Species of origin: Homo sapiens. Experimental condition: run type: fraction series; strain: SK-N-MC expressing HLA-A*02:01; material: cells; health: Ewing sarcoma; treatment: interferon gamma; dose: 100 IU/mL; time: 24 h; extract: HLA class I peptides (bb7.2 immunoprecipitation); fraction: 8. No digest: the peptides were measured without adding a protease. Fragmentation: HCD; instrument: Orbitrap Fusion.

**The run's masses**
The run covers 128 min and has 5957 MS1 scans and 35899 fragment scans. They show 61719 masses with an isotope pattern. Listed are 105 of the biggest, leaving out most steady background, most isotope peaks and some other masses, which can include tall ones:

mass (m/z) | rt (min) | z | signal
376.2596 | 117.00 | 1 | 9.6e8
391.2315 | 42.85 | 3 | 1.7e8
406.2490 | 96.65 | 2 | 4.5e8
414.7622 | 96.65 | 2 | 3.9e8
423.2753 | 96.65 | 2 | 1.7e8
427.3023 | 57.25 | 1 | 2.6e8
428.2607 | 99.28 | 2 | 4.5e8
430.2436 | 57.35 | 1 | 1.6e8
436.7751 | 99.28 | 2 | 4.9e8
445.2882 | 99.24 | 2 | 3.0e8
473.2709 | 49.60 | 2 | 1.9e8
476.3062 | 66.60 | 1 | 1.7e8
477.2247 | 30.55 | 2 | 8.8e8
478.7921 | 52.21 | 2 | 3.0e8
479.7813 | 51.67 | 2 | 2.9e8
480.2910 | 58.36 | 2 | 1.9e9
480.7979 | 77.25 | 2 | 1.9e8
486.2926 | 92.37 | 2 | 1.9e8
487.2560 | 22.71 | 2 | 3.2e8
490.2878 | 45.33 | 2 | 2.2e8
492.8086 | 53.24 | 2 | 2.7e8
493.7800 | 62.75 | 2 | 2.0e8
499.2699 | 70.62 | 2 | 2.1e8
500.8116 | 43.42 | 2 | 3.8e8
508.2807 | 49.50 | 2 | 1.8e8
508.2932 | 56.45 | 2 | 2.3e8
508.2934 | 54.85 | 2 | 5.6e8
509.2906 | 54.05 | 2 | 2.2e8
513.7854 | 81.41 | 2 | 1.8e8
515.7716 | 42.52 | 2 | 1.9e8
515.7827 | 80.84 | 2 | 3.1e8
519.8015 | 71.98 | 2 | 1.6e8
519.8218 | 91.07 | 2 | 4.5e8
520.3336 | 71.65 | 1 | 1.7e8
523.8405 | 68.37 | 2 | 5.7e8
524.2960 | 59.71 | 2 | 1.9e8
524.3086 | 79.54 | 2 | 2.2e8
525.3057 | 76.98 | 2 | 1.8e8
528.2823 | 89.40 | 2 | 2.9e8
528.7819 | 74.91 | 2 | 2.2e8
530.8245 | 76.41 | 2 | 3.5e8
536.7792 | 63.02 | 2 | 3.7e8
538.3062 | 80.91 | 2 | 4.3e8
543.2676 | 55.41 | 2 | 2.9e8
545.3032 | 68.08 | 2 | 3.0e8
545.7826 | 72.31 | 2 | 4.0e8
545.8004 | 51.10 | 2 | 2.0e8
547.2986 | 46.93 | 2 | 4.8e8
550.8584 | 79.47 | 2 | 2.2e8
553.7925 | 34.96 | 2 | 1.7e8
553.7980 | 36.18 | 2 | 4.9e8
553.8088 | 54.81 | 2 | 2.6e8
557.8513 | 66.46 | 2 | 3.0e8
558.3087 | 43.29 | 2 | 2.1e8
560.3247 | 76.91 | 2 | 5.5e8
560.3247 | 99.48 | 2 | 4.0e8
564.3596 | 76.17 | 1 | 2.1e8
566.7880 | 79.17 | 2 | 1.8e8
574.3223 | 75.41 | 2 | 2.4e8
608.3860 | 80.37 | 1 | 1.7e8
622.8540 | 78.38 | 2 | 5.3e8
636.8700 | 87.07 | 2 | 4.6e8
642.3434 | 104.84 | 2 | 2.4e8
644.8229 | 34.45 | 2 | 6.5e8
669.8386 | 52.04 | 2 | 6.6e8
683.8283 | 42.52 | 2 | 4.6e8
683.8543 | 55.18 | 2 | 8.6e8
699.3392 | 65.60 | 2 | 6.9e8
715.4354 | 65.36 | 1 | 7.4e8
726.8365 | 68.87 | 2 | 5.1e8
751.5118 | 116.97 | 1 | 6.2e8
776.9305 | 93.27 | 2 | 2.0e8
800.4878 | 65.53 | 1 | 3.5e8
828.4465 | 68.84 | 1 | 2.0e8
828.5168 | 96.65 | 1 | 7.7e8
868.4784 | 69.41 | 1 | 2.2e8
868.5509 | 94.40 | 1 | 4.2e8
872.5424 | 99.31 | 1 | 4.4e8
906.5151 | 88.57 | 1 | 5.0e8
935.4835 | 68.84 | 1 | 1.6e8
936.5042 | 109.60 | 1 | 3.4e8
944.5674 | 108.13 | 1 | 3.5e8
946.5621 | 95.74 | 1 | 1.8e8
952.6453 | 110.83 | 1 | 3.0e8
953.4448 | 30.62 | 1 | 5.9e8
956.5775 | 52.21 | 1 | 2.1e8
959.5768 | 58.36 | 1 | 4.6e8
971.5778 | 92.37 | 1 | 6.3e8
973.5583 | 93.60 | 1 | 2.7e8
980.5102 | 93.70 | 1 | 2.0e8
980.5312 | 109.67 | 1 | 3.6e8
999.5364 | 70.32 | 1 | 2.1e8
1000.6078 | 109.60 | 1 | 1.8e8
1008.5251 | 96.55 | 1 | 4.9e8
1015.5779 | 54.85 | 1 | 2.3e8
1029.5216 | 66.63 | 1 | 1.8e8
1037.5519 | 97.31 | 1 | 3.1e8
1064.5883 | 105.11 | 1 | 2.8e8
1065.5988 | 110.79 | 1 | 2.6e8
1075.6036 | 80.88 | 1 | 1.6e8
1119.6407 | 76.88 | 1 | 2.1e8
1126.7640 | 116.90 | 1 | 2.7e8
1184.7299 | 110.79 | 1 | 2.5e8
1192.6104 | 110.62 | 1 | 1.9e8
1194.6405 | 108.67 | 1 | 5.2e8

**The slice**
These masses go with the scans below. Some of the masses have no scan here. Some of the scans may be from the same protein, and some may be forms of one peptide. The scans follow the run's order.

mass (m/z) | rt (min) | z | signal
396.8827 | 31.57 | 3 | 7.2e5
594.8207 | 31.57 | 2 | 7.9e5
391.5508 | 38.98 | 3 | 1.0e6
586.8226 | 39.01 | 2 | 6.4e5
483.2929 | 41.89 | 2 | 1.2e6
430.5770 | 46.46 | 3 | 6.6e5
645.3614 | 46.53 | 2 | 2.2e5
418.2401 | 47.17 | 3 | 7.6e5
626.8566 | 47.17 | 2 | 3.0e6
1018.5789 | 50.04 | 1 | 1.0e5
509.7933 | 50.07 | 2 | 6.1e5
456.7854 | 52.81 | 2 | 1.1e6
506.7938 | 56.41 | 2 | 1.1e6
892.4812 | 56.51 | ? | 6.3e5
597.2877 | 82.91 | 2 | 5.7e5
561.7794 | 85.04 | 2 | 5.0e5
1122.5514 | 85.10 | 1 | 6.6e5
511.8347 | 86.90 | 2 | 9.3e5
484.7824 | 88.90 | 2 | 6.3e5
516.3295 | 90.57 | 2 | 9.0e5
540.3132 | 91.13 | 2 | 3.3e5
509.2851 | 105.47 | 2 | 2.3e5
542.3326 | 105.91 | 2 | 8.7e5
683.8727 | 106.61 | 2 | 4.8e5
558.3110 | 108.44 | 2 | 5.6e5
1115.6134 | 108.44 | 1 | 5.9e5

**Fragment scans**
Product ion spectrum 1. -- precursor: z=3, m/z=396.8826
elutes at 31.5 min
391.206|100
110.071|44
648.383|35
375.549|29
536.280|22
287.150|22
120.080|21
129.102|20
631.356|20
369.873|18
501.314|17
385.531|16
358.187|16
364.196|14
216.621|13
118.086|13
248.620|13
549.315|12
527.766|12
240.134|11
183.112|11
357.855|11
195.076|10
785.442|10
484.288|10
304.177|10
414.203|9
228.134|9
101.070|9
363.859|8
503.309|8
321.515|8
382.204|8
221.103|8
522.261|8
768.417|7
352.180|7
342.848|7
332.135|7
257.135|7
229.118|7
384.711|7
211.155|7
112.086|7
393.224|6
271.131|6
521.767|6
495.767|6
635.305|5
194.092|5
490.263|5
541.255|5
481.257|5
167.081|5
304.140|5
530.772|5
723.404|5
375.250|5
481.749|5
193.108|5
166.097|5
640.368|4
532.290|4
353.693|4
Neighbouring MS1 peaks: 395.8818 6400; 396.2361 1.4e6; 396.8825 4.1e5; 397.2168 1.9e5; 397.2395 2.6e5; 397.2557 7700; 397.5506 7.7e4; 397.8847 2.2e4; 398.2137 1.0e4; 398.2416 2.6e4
Candidate: KQM(+15.99)HFRVQV (99%)
Annotated peaks: 101.070 immonium Q; 110.071 immonium H; 112.086 immonium R-NH3; 118.086 y1; 120.080 b2-H2O 2+; 228.134 y2-H2O; 229.118 y2-NH3; 240.134 b2-NH3; 271.131 b4 2+; 304.177 FR internal; 375.549 prec-CH4SO 3+; 384.711 y6-NH3 2+; 391.206 prec-NH3 3+; 393.224 y6 2+; 414.203 b6-NH3 2+; 484.288 y4-NH3; 501.314 y4; 522.261 y8-NH3 2+; 527.766 b8-NH3 2+; 530.772 y8 2+; 536.280 b8 2+; 541.255 b4; 631.356 y5-NH3; 648.383 y5; 768.417 y6-NH3; 785.442 y6

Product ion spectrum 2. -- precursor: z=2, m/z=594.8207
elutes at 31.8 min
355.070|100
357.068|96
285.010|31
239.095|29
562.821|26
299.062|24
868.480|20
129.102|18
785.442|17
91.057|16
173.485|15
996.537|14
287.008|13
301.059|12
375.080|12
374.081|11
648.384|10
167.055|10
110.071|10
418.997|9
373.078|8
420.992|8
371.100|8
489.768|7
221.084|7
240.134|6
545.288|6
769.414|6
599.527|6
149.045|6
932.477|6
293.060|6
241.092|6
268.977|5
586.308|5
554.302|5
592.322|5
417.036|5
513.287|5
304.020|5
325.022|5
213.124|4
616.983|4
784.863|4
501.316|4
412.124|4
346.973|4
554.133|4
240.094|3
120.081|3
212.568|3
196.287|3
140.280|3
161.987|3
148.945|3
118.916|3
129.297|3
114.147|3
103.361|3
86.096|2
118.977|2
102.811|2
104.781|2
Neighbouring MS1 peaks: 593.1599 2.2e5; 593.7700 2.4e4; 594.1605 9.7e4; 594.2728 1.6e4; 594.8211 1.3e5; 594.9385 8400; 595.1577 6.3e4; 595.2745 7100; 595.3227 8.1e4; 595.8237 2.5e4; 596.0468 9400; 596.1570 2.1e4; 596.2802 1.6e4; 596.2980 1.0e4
The same neutral mass as scan 1, in a different charge state and at about the same time. Recurring here: that scan's y4, y5 and y6.
Candidate: KQM(+15.99)HFRVQV (90%)
Annotated peaks: 110.071 immonium H; 120.081 immonium F; 240.134 b2-NH3; 501.316 y4; 562.821 prec-CH4SO 2+; 586.308 prec-NH3 2+; 648.384 y5; 785.442 y6; 868.480 y7-CH4SO; 932.477 y7; 996.537 y8-CH4SO

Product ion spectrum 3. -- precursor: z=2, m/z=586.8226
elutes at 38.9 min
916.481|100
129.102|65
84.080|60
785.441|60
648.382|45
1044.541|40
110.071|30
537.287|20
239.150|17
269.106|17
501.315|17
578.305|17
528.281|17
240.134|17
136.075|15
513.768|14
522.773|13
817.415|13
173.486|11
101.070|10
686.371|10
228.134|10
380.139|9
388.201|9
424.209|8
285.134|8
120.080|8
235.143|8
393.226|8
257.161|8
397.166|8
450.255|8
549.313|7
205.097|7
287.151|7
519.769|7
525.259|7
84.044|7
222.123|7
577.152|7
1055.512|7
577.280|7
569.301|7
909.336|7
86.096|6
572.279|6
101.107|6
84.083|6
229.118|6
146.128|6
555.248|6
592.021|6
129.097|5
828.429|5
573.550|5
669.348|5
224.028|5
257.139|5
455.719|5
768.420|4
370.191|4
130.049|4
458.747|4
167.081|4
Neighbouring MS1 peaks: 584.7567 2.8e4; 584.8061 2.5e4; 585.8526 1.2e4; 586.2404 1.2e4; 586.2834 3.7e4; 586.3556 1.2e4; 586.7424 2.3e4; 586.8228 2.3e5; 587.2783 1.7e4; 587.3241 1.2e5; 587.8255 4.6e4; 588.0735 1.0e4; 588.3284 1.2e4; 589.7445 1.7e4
Against scan 1, this peptide measures about 16.00 Da lighter. The peaks in common include scan 1's y4, y5, y6 and y6 2+. Shifted by that mass, divided by the ion's charge: that scan's b4 to 525.259, b8 2+ to 528.281, y8 2+ to 522.773.
Candidate: KQMHFRVQV (99%)
Annotated peaks: 84.044 immonium Q-NH3; 84.080 immonium K-NH3; 101.070 immonium Q; 101.107 a1; 110.071 immonium H; 120.080 immonium F; 228.134 y2-H2O; 229.118 y2-NH3; 239.150 b2-H2O; 240.134 b2-NH3; 257.139 HF-CO internal; 257.161 b2; 269.106 MH internal; 285.134 HF internal; 370.191 b3-H2O; 388.201 b3; 393.226 y6 2+; 397.166 QMH internal; 458.747 y7 2+; 501.315 y4; 519.769 b8-NH3 2+; 522.773 y8 2+; 525.259 b4; 528.281 b8 2+; 572.279 MHFR internal; 578.305 prec-NH3 2+; 648.382 y5; 768.420 y6-NH3; 785.441 y6; 828.429 b6; 916.481 y7; 1044.541 y8

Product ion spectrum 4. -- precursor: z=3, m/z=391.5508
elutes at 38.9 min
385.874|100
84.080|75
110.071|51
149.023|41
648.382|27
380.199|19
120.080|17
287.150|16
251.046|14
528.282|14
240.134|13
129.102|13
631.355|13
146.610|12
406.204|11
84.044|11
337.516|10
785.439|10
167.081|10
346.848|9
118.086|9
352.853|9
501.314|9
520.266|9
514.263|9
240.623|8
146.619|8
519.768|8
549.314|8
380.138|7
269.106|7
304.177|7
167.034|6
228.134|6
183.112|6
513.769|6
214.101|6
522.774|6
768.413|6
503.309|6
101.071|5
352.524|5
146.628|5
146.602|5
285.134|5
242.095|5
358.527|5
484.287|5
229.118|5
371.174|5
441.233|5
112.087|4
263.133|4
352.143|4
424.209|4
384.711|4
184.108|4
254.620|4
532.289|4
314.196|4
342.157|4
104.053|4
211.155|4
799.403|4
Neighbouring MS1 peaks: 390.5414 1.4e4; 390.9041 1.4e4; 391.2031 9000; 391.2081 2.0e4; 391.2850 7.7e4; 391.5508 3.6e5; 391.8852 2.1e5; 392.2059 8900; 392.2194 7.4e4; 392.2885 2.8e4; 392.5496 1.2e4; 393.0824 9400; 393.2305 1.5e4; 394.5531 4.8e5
The same neutral mass as scan 3, at another charge and at about the same time. The peaks in common include that scan's b8 2+, y4, y5, y6 and y8 2+.
Candidate: KQMHFRVQV (99%)
Annotated peaks: 84.044 immonium Q-NH3; 84.080 immonium K-NH3; 101.071 immonium Q; 104.053 immonium M; 110.071 immonium H; 112.087 immonium R-NH3; 118.086 y1; 120.080 b2-H2O 2+; 228.134 y2-H2O; 229.118 y2-NH3; 240.134 b2-NH3; 254.620 b4-NH3 2+; 263.133 b4 2+; 269.106 MH internal; 285.134 HF internal; 304.177 FR internal; 371.174 b3-NH3; 384.711 y6-NH3 2+; 385.874 prec-NH3 3+; 406.204 b6-NH3 2+; 441.233 HFR internal; 484.287 y4-NH3; 501.314 y4; 514.263 y8-NH3 2+; 519.768 b8-NH3 2+; 520.266 b8-NH3 2+ isotope; 522.774 y8 2+; 528.282 b8 2+; 631.355 y5-NH3; 648.382 y5; 768.413 y6-NH3; 785.439 y6

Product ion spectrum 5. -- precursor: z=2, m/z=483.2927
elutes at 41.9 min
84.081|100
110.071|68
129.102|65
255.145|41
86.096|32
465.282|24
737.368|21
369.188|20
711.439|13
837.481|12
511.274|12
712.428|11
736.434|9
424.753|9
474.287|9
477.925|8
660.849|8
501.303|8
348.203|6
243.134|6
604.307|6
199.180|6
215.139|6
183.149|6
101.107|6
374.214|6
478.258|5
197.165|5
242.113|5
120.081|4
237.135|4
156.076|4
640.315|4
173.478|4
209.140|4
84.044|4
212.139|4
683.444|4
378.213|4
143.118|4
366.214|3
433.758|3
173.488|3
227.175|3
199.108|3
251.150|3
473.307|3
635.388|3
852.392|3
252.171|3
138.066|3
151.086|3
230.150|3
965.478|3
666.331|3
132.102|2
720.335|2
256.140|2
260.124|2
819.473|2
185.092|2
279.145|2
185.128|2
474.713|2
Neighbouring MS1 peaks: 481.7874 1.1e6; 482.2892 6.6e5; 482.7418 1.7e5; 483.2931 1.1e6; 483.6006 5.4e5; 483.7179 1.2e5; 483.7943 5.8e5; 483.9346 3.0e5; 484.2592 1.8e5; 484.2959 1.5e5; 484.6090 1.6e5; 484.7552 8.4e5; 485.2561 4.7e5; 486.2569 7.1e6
Candidate: KTTGIPIHV (99%)
Annotated peaks: 84.081 immonium K-NH3; 86.096 immonium L/I; 101.107 a1; 110.071 immonium H; 212.139 b2-H2O; 230.150 b2; 237.135 y2-H2O; 242.113 TTG-H2O internal; 255.145 y2; 260.124 TTG internal; 348.203 PIH internal; 424.753 b8 2+; 465.282 y4; 473.307 a5; 474.287 prec-H2O 2+; 501.303 b5; 635.388 y6; 683.444 a7; 711.439 b7; 736.434 y7; 819.473 y8-H2O; 837.481 y8

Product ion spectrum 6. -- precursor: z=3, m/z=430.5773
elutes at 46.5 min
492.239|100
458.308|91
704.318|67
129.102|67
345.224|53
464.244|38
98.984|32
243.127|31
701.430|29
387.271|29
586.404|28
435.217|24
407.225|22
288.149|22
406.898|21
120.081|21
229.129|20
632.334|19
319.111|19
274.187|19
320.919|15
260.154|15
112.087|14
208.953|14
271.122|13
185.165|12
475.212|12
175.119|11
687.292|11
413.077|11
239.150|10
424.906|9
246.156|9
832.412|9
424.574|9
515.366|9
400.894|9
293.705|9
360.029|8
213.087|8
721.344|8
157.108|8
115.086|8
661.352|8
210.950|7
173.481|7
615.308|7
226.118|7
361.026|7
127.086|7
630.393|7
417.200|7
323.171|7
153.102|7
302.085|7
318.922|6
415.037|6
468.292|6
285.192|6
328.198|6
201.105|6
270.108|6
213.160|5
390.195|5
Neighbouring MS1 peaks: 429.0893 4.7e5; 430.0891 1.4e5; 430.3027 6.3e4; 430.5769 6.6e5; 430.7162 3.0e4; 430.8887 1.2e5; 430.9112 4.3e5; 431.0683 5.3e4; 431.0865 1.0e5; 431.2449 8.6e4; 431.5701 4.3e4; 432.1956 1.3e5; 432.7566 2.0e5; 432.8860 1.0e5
Candidate: RMFGPDKLVRA (99%)
Annotated peaks: 112.087 immonium R-NH3; 120.081 immonium F; 185.165 LV-CO internal; 213.087 PD internal; 213.160 LV internal; 229.129 y2-NH3; 246.156 y2; 260.154 a2; 270.108 GPD internal; 271.122 b2-NH3; 285.192 y5-NH3 2+; 288.149 b2; 293.705 y5 2+; 328.198 y3-NH3; 345.224 y3; 407.225 a3; 424.574 prec-H2O 3+; 424.906 prec-H2O 3+ isotope; 435.217 b3; 458.308 y4; 464.244 b8-H2O 2+; 475.212 b4-NH3; 492.239 b4; 586.404 y5; 687.292 b6-NH3; 701.430 y6; 704.318 b6; 832.412 b7

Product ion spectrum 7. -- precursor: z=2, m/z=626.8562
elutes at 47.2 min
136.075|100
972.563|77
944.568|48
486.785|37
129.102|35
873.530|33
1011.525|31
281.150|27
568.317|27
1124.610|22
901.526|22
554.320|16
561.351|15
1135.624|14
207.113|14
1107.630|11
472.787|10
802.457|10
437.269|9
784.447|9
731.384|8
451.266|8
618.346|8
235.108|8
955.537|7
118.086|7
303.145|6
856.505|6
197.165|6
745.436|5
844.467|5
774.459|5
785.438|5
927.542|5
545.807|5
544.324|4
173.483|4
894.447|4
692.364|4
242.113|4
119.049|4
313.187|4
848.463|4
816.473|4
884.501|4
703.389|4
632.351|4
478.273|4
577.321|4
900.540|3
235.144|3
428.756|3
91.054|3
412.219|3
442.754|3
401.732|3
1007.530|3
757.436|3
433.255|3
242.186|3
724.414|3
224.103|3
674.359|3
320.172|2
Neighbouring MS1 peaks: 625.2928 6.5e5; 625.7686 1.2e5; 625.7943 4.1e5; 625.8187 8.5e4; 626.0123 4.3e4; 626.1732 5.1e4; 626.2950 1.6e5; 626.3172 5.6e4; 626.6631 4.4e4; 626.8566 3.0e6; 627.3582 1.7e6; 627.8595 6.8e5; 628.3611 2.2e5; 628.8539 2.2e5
Candidate: KLYRPGSVAYV (99%)
Annotated peaks: 118.086 y1; 136.075 immonium Y; 207.113 AY-CO internal; 224.103 PGS-H2O internal; 235.108 AY internal; 242.113 PGS internal; 242.186 b2; 281.150 y2; 320.172 YR internal; 401.732 b7 2+; 412.219 PGSVA internal; 433.255 LYR internal; 442.754 b8-NH3 2+; 451.266 b8 2+; 478.273 b9-NH3 2+; 486.785 b9 2+; 544.324 b4-NH3; 561.351 b4; 568.317 b10 2+; 618.346 prec-NH3 2+; 692.364 y7; 774.459 a7; 784.447 b7-H2O; 785.438 b7-NH3; 802.457 b7; 848.463 y8; 873.530 a8; 884.501 b8-NH3; 901.526 b8; 944.568 a9; 955.537 b9-NH3; 972.563 b9; 1011.525 y9; 1107.630 a10; 1124.610 y10; 1135.624 b10

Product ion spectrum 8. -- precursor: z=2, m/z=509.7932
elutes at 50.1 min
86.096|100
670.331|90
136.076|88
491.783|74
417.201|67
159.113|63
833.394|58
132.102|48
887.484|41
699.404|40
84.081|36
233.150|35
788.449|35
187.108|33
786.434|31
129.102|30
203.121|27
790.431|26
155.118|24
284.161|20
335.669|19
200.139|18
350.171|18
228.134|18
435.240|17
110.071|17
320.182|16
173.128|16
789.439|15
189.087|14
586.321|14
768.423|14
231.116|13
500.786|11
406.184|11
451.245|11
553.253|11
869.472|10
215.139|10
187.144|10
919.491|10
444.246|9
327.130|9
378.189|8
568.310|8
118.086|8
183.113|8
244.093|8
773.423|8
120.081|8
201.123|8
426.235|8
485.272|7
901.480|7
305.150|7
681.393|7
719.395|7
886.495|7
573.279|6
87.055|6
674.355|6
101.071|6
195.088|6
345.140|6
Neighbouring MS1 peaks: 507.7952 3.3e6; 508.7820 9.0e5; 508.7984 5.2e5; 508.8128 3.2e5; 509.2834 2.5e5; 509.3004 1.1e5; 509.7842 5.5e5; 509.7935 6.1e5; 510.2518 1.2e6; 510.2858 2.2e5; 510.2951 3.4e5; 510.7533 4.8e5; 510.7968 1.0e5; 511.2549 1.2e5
Candidate: KLNETISTL (98%)
Annotated peaks: 84.081 immonium K-NH3; 86.096 immonium L/I; 87.055 immonium N; 132.102 y1; 215.139 y2-H2O; 233.150 y2; 320.182 y3; 327.130 NET-H2O internal; 345.140 NET internal; 435.240 b8-H2O 2+; 444.246 b8 2+; 485.272 b4; 500.786 prec-H2O 2+; 568.310 b5-H2O; 586.321 b5; 681.393 b6-H2O; 699.404 b6; 768.423 b7-H2O; 786.434 b7; 869.472 b8-H2O; 887.484 b8

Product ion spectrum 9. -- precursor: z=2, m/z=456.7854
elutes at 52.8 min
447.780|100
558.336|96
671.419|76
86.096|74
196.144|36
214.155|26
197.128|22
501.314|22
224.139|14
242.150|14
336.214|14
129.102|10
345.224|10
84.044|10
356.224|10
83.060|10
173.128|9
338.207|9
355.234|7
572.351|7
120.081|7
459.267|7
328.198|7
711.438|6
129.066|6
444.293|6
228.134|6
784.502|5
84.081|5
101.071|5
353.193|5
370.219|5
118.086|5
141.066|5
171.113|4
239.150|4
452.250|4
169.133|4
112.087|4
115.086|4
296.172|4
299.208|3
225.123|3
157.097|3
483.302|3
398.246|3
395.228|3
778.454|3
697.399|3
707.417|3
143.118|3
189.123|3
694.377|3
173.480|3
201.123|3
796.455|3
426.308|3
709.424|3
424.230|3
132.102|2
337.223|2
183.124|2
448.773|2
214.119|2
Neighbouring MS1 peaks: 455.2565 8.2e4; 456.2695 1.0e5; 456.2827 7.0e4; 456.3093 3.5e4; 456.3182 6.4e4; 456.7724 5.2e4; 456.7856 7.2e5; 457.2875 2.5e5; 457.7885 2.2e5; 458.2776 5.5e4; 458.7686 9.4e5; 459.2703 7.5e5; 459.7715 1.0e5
Candidate: QLLGGVRAV (99%)
Annotated peaks: 84.044 immonium Q-NH3; 86.096 immonium L/I; 101.071 a1; 112.087 immonium R-NH3; 118.086 y1; 129.102 GV-CO internal; 157.097 GV internal; 171.113 y2-H2O; 189.123 y2; 214.119 GGV internal; 214.155 a2; 224.139 b2-H2O; 225.123 b2-NH3; 228.134 LGG internal; 242.150 b2; 328.198 y3-NH3; 336.214 y7 2+; 337.223 b3-H2O; 338.207 b3-NH3; 345.224 y3; 355.234 b3; 370.219 GGVR internal; 395.228 b4-NH3; 398.246 b8 2+; 444.293 y4; 447.780 prec-H2O 2+; 452.250 b5-NH3; 501.314 y5; 558.336 y6; 671.419 y7; 707.417 b7-NH3; 778.454 b8-NH3; 784.502 y8

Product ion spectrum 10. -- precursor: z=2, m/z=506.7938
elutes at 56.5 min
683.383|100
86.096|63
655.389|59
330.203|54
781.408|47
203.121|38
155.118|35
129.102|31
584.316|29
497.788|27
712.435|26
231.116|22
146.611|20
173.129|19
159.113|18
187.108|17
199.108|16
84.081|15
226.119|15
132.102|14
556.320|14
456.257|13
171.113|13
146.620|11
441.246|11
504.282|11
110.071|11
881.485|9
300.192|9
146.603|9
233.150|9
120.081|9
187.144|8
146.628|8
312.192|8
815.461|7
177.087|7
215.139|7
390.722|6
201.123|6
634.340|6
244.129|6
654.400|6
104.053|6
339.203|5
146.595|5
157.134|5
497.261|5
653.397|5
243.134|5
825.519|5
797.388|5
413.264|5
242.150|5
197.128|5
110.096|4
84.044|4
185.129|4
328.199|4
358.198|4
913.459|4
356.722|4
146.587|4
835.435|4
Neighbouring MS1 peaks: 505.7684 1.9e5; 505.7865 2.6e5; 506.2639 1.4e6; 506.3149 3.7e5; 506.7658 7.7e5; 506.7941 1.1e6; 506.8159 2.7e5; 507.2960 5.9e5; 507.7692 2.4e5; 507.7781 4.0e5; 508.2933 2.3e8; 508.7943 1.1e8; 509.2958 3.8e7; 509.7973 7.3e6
Candidate: ALRDQVPTL (99%)
Annotated peaks: 84.044 immonium Q-NH3; 86.096 immonium L/I; 132.102 y1; 157.134 a2; 185.129 b2; 215.139 y2-H2O; 233.150 y2; 312.192 y3-H2O; 330.203 y3; 390.722 b7 2+; 441.246 b8 2+; 456.257 b4; 497.788 prec-H2O 2+; 556.320 a5; 584.316 b5; 655.389 a6; 683.383 b6; 881.485 b8

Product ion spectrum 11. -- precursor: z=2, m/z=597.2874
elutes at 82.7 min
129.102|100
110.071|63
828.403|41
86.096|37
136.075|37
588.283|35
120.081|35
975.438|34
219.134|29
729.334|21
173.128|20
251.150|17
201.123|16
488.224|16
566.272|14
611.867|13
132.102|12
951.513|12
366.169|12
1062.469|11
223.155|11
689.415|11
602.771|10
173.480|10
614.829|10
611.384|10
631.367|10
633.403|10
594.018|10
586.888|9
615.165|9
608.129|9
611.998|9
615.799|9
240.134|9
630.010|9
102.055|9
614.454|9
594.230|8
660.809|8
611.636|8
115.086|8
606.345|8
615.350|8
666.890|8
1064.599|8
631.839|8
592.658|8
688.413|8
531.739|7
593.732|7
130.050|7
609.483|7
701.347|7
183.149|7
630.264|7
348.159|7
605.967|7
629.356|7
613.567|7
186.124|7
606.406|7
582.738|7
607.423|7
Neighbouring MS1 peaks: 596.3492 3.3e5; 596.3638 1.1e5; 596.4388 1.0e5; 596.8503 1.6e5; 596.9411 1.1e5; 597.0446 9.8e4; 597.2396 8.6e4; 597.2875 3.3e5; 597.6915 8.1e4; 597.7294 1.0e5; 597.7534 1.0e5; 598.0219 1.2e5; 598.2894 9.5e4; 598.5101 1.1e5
Candidate: HLWEYVM(+15.99)SI (99%)
Annotated peaks: 86.096 immonium L/I; 102.055 immonium E; 110.071 immonium H; 132.102 y1; 136.075 immonium Y; 201.123 y2-H2O; 219.134 y2; 223.155 a2; 251.150 b2; 348.159 y3-H2O; 366.169 y3; 488.224 b7 2+; 531.739 b8 2+; 566.272 b4; 588.283 prec-H2O 2+; 729.334 b5; 828.403 b6; 975.438 b7; 1062.469 b8

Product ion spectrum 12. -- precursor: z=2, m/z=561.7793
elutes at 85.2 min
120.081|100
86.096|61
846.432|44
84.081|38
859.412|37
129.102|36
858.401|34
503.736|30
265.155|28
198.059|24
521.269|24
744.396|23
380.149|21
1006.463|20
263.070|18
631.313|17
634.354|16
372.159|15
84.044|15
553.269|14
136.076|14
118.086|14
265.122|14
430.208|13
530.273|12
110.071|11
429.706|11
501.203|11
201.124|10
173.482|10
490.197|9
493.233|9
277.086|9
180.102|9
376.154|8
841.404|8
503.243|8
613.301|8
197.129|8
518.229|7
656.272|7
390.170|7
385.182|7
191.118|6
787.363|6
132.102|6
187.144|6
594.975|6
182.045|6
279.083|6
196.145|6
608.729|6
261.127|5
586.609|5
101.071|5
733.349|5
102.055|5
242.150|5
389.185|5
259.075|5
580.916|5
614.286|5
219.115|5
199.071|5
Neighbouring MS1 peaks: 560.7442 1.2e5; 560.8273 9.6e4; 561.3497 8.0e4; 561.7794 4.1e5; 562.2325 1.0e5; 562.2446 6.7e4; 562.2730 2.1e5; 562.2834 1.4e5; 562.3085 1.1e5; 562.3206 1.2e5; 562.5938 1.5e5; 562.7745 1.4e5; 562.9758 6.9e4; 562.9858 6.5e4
Candidate: LM(+15.99)DNPSLAFV (99%)
Annotated peaks: 86.096 immonium L/I; 118.086 y1; 120.081 immonium F; 197.129 b2-CH4SO; 261.127 b2; 265.155 y2; 376.154 b3; 490.197 b4; 553.269 prec-NH3 2+; 656.272 b6-H2O; 787.363 b7; 858.401 b8; 859.412 b8 isotope

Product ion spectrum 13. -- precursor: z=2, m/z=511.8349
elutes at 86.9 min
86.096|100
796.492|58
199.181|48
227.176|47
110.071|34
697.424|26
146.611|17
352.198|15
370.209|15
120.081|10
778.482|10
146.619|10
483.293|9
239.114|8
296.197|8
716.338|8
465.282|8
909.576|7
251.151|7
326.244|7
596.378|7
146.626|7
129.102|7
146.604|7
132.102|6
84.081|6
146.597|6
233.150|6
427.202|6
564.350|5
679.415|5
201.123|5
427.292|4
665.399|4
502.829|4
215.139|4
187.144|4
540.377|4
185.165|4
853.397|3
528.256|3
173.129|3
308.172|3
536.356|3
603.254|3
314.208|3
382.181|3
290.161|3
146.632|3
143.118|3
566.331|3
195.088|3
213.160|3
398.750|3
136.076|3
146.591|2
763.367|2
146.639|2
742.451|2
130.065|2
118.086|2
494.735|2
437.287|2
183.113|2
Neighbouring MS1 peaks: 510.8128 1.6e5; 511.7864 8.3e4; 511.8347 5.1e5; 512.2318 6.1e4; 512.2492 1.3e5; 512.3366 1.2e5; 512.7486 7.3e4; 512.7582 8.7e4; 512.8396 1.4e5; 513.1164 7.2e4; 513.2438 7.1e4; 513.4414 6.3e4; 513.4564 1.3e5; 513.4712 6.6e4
Candidate: ILVTLLHTL (99%)
Annotated peaks: 86.096 immonium L/I; 110.071 immonium H; 132.102 y1; 173.129 VT-CO internal; 183.113 VT-H2O internal; 185.165 LV-CO internal; 199.181 a2; 201.123 VT internal; 213.160 LV internal; 215.139 y2-H2O; 227.176 b2; 233.150 y2; 239.114 HT internal; 251.151 LH internal; 296.197 LVT-H2O internal; 314.208 LVT internal; 326.244 b3; 352.198 y3-H2O; 370.209 y3; 398.750 y7 2+; 427.292 b4; 465.282 y4-H2O; 483.293 y4; 502.829 prec-H2O 2+; 540.377 b5; 596.378 y5; 679.415 y6-H2O; 697.424 y6; 778.482 y7-H2O; 796.492 y7; 909.576 y8

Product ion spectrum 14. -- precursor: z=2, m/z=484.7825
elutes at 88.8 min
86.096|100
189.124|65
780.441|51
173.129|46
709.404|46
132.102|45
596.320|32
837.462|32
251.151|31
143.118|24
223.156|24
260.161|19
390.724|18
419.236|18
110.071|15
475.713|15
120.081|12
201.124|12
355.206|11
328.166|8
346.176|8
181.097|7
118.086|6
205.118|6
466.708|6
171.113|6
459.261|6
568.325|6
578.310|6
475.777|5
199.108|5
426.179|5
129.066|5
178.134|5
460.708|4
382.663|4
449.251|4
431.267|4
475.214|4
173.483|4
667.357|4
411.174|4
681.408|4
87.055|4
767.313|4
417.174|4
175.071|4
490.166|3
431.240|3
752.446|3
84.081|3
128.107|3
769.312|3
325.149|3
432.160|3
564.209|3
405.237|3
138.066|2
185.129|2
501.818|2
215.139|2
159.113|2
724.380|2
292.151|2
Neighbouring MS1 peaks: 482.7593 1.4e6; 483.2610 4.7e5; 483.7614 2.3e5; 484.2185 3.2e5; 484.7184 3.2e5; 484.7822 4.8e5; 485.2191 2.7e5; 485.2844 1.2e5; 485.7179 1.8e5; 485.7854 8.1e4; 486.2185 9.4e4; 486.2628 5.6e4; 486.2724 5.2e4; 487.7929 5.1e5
Candidate: HLPTFLAGL (99%)
Annotated peaks: 86.096 immonium L/I; 110.071 immonium H; 120.081 immonium F; 129.066 AG internal; 132.102 y1; 171.113 y2-H2O; 181.097 PT-H2O internal; 185.129 LA internal; 189.124 y2; 199.108 PT internal; 223.156 a2; 251.151 b2; 260.161 y3; 328.166 PTF-H2O internal; 346.176 PTF internal; 355.206 b6 2+; 390.724 b7 2+; 419.236 b8 2+; 431.240 b4-H2O; 449.251 b4; 459.261 LPTF internal; 475.777 prec-H2O 2+; 568.325 a5; 578.310 b5-H2O; 596.320 b5; 681.408 a6; 709.404 b6; 752.446 a7; 780.441 b7; 837.462 b8

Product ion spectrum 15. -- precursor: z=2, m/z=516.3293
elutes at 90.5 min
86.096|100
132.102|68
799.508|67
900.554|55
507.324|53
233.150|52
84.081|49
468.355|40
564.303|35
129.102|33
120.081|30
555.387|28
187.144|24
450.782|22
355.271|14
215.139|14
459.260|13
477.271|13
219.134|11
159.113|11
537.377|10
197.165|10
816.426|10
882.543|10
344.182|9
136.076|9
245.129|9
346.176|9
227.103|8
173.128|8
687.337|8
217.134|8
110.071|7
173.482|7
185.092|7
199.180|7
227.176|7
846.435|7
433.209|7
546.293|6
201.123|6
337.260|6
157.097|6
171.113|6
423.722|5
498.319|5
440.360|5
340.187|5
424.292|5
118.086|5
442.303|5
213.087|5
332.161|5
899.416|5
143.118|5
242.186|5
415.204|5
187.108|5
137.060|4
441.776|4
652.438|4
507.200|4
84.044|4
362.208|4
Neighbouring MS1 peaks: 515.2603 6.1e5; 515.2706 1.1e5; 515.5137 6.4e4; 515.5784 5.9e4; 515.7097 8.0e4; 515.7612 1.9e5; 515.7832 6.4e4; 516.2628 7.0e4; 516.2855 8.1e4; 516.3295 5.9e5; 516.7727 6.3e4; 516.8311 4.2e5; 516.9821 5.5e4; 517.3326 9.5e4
Candidate: KLIISPFTL (99%)
Annotated peaks: 84.081 immonium K-NH3; 86.096 immonium L/I; 120.081 immonium F; 132.102 y1; 157.097 SP-CO internal; 173.128 IS-CO internal; 185.092 SP internal; 199.180 LI-CO internal; 201.123 IS internal; 215.139 y2-H2O; 217.134 PF-CO internal; 227.176 LI internal; 233.150 y2; 242.186 b2; 245.129 PF internal; 332.161 SPF internal; 337.260 b3-H2O; 346.176 PFT internal; 355.271 b3; 362.208 y3-H2O; 433.209 SPFT internal; 440.360 a4; 441.776 b8-H2O 2+; 450.782 b8 2+; 459.260 y4-H2O; 468.355 b4; 477.271 y4; 507.324 prec-H2O 2+; 537.377 b5-H2O; 546.293 y5-H2O; 555.387 b5; 564.303 y5; 652.438 b6; 799.508 b7; 882.543 b8-H2O; 900.554 b8

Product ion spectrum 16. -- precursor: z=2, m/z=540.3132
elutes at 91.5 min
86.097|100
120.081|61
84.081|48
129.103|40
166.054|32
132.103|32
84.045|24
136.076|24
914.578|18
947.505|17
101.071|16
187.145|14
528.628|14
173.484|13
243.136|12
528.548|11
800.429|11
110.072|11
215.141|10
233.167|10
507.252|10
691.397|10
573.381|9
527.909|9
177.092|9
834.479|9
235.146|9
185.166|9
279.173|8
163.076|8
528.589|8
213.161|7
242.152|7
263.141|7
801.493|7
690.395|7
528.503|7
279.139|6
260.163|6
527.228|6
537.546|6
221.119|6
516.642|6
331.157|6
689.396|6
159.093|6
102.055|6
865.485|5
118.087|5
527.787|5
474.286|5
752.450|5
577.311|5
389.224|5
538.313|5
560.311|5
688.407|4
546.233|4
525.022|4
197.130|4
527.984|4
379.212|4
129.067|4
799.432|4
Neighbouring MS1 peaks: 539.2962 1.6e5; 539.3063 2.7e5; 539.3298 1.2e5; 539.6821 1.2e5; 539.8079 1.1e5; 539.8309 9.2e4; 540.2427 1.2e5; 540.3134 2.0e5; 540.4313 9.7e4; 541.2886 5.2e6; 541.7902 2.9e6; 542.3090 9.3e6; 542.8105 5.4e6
Candidate: KILAFDLLM(+15.99) (99%)
Annotated peaks: 84.081 immonium K-NH3; 86.097 immonium L/I; 102.055 y1-CH4SO; 120.081 immonium F; 166.054 y1; 215.141 y2-CH4SO; 279.139 y2; 507.252 y4; 573.381 b5; 688.407 b6; 801.493 b7; 914.578 b8

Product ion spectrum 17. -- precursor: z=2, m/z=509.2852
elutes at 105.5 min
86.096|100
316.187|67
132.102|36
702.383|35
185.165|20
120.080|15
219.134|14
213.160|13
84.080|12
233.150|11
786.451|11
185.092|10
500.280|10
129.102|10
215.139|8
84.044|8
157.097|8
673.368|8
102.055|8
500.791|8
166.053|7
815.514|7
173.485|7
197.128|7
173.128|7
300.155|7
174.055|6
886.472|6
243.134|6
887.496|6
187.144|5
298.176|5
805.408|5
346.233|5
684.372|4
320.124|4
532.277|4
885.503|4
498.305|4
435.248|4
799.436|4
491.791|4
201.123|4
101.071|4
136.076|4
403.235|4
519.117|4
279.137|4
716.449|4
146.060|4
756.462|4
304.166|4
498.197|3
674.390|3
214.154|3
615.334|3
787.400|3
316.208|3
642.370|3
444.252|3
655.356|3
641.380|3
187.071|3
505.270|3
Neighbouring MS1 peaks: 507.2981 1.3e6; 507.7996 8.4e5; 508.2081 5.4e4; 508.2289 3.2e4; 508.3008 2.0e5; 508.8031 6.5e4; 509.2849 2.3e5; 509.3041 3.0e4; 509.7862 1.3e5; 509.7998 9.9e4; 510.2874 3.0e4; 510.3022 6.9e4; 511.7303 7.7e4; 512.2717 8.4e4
Candidate: TTLWVTPSI (60%); else LTEMVKPSI (15%)
More than one sequence is compatible with the scan.
Annotated peaks for the first candidate: 86.096 immonium L/I; 132.102 y1; 185.092 b2-H2O; 187.144 TL-CO internal; 197.128 TL-H2O internal; 201.123 y2-H2O; 215.139 TL internal; 219.134 y2; 298.176 b3-H2O; 316.187 b3; 500.280 prec-H2O 2+; 674.390 a6; 684.372 b6-H2O; 702.383 b6; 799.436 b7; 886.472 b8
Likely interfering peptide: QLFQGVLTL, charge 2, m/z 509.80; its peaks: 233.150 y2; 346.233 y3; 673.368 b6; 786.451 b7; 887.496 b8

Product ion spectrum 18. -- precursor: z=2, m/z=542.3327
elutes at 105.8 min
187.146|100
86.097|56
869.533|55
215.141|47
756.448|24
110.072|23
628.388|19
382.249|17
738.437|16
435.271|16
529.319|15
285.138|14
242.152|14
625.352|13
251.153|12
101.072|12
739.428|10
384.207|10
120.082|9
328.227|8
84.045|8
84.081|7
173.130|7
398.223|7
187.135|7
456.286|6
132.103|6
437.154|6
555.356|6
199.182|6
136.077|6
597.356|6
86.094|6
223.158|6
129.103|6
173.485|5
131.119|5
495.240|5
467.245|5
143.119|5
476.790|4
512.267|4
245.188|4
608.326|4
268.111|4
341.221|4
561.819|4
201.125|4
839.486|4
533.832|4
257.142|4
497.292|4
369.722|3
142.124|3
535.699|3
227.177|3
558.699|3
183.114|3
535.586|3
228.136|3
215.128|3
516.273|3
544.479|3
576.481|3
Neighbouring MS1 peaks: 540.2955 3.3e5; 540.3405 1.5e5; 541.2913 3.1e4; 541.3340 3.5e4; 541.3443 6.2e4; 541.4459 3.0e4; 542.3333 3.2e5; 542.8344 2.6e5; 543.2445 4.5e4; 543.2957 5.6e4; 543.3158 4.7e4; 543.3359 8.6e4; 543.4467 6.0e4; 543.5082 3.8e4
Candidate: TLLQVFHLL (99%)
Annotated peaks: 84.045 immonium Q-NH3; 86.097 immonium L/I; 101.072 immonium Q; 110.072 immonium H; 120.082 immonium F; 132.103 y1; 187.146 a2; 215.141 b2; 223.158 HL-CO internal; 227.177 y2-H2O; 228.136 QV internal; 242.152 LQ internal; 245.188 y2; 251.153 HL internal; 257.142 FH-CO internal; 285.138 FH internal; 328.227 b3; 341.221 LQV internal; 382.249 y3; 384.207 VFH internal; 398.223 FHL internal; 435.271 y7 2+; 456.286 b4; 476.790 b8 2+; 497.292 VFHL internal; 512.267 QVFH internal; 529.319 y4; 555.356 b5; 628.388 y5; 739.428 y6-NH3; 756.448 y6; 839.486 b7; 869.533 y7

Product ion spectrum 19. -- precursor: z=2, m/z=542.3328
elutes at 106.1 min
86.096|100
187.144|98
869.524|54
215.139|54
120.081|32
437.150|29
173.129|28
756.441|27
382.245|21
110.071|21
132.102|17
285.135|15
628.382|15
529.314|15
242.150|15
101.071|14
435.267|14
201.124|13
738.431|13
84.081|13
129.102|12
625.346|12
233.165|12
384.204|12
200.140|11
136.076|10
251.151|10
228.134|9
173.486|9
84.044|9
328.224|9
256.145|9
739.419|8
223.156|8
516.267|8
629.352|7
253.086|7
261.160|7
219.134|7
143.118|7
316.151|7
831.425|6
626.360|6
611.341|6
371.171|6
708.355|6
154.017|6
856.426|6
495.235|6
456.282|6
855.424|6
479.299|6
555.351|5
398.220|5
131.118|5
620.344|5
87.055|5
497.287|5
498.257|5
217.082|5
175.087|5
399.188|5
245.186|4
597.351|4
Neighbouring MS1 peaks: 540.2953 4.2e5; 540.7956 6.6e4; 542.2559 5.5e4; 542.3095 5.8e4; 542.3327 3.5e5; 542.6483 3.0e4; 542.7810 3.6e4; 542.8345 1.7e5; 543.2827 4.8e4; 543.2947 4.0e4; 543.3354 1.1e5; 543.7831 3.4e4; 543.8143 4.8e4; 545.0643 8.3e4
Same precursor as scan 18 and at about the same time. The peaks in common include that scan's y1, y2, y3, y4, y5, y6, y7 and y7 2+.
Candidate: TLLQVFHLL (99%)
Annotated peaks: 84.044 immonium Q-NH3; 86.096 immonium L/I; 101.071 immonium Q; 110.071 immonium H; 120.081 immonium F; 132.102 y1; 187.144 a2; 200.140 QV-CO internal; 215.139 b2; 223.156 HL-CO internal; 228.134 QV internal; 242.150 LQ internal; 245.186 y2; 251.151 HL internal; 285.135 FH internal; 328.224 b3; 382.245 y3; 384.204 VFH internal; 398.220 FHL internal; 435.267 y7 2+; 456.282 b4; 497.287 VFHL internal; 529.314 y4; 555.351 b5; 628.382 y5; 739.419 y6-NH3; 756.441 y6; 869.524 y7

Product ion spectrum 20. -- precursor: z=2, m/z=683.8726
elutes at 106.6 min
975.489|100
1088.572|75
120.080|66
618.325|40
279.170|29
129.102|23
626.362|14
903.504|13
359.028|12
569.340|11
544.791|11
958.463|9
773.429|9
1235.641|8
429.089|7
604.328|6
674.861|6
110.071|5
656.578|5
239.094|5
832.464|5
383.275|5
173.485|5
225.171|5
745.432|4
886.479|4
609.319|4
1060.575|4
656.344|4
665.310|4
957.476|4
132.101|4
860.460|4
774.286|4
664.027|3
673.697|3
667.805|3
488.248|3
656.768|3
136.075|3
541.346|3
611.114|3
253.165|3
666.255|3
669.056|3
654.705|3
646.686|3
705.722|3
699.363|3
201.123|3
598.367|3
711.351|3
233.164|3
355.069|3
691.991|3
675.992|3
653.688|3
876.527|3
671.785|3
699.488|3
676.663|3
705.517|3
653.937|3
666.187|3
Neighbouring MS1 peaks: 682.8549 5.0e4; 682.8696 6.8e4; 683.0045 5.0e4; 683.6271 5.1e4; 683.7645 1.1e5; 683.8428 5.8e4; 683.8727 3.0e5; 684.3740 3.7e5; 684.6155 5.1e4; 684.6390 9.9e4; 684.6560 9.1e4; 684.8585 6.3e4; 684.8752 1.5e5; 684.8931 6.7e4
Candidate: RLLGEGFSDLFL (99%)
Annotated peaks: 120.080 immonium F; 132.101 y1; 253.165 b2-NH3; 279.170 y2; 383.275 b3; 488.248 b9 2+; 541.346 a5; 544.791 b10 2+; 569.340 b5; 598.367 a6; 609.319 b11-H2O 2+; 618.325 b11 2+; 626.362 b6; 674.861 prec-H2O 2+; 745.432 a7; 773.429 b7; 832.464 a8; 860.460 b8; 957.476 b9-H2O; 958.463 b9-NH3; 975.489 b9; 1060.575 a10; 1088.572 b10; 1235.641 b11

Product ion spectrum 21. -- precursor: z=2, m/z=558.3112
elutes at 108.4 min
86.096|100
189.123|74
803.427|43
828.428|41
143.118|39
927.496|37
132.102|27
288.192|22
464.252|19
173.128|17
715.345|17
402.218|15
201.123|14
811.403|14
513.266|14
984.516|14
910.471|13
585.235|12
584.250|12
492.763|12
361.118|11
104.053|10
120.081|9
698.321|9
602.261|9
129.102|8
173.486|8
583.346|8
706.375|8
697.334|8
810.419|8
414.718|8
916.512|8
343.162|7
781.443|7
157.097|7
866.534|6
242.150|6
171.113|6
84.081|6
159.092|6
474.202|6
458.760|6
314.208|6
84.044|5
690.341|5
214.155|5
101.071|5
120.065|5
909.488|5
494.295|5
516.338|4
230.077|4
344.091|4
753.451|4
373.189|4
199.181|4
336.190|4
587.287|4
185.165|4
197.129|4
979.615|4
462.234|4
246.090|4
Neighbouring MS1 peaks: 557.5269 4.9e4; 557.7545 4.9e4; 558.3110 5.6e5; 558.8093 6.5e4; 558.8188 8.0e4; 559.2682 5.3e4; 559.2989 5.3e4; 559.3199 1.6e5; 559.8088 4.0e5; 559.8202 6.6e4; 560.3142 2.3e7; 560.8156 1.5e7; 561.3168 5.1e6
Candidate: QLMNDLLVGI (99%)
Annotated peaks: 84.044 immonium Q-NH3; 86.096 immonium L/I; 101.071 a1; 104.053 immonium M; 129.102 VG-CO internal; 132.102 y1; 157.097 VG internal; 171.113 y2-H2O; 189.123 y2; 214.155 a2; 230.077 ND internal; 242.150 b2; 246.090 MN internal; 288.192 y3; 343.162 NDL internal; 361.118 MND internal; 373.189 b3; 474.202 LMND internal; 584.250 b5-H2O; 585.235 b5-NH3; 602.261 b5; 697.334 b6-H2O; 698.321 b6-NH3; 715.345 b6; 810.419 b7-H2O; 811.403 b7-NH3; 828.428 b7; 909.488 b8-H2O; 910.471 b8-NH3; 927.496 b8; 984.516 b9

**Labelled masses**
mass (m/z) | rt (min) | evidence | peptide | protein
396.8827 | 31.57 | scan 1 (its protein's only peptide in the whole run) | KQM(+15.99)HFRVQV | ZNF622 (rests on one peptide)
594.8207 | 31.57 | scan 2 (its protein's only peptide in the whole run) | KQM(+15.99)HFRVQV | ZNF622 (rests on one peptide)
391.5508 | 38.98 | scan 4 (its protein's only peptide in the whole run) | KQMHFRVQV | ZNF622 (rests on one peptide)
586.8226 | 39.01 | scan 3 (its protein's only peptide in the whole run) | KQMHFRVQV | ZNF622 (rests on one peptide)
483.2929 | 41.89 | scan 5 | KTTGIPIHV | ACLY
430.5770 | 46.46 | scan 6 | RMFGPDKLVRA | XRCC1
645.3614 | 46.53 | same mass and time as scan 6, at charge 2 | RMFGPDKLVRA | XRCC1
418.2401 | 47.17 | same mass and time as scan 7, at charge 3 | KLYRPGSVAYV | ACLY
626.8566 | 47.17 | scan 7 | KLYRPGSVAYV | ACLY
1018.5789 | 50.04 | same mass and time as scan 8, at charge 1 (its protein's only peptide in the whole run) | KLNETISTL | CAMSAP1 (rests on one peptide)
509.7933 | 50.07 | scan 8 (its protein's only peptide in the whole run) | KLNETISTL | CAMSAP1 (rests on one peptide)
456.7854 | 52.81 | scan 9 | QLLGGVRAV | STARD13
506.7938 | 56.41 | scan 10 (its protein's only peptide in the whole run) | ALRDQVPTL | MYCL (rests on one peptide)
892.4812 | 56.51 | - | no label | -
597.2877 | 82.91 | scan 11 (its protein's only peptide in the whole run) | HLWEYVM(+15.99)SI | CPT1A (rests on one peptide)
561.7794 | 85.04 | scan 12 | LM(+15.99)DNPSLAFV | XRCC1
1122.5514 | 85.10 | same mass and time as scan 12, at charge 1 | LM(+15.99)DNPSLAFV | XRCC1
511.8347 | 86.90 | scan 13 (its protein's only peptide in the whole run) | ILVTLLHTL | ACAT2 (rests on one peptide)
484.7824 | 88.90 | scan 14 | HLPTFLAGL | NLRC5
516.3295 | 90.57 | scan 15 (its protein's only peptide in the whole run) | KLIISPFTL | ABCD4 (rests on one peptide)
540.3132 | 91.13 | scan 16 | KILAFDLLM(+15.99) | THADA
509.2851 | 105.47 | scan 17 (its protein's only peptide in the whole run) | TTLWVTPSI (uncertain) | MUC5B, if the peptide is right (rests on one peptide)
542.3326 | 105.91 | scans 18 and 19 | TLLQVFHLL | THADA
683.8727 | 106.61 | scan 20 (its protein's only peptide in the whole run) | RLLGEGFSDLFL | PCDH18 (rests on one peptide)
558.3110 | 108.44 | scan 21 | QLMNDLLVGI | THADA
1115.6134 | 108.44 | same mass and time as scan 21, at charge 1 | QLMNDLLVGI | THADA

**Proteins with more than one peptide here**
- Scans 5 and 7: 2 peptides of ATP-citrate synthase (ACLY, P53396). These scans cover residues 396-404 and 650-660 of its 1101 residues.
- Scans 6 and 12: 2 peptides of DNA repair protein XRCC1 (XRCC1, P18887). These scans cover residues 109-119 and 598-607 of its 633 residues.
- Scans 16, 18, 19 and 21: 3 peptides of tRNA (32-2'-O)-methyltransferase regulator THADA (THADA, Q6YHU6). These scans cover residues 189-198, 803-811 and 1406-1414 of its 1953 residues.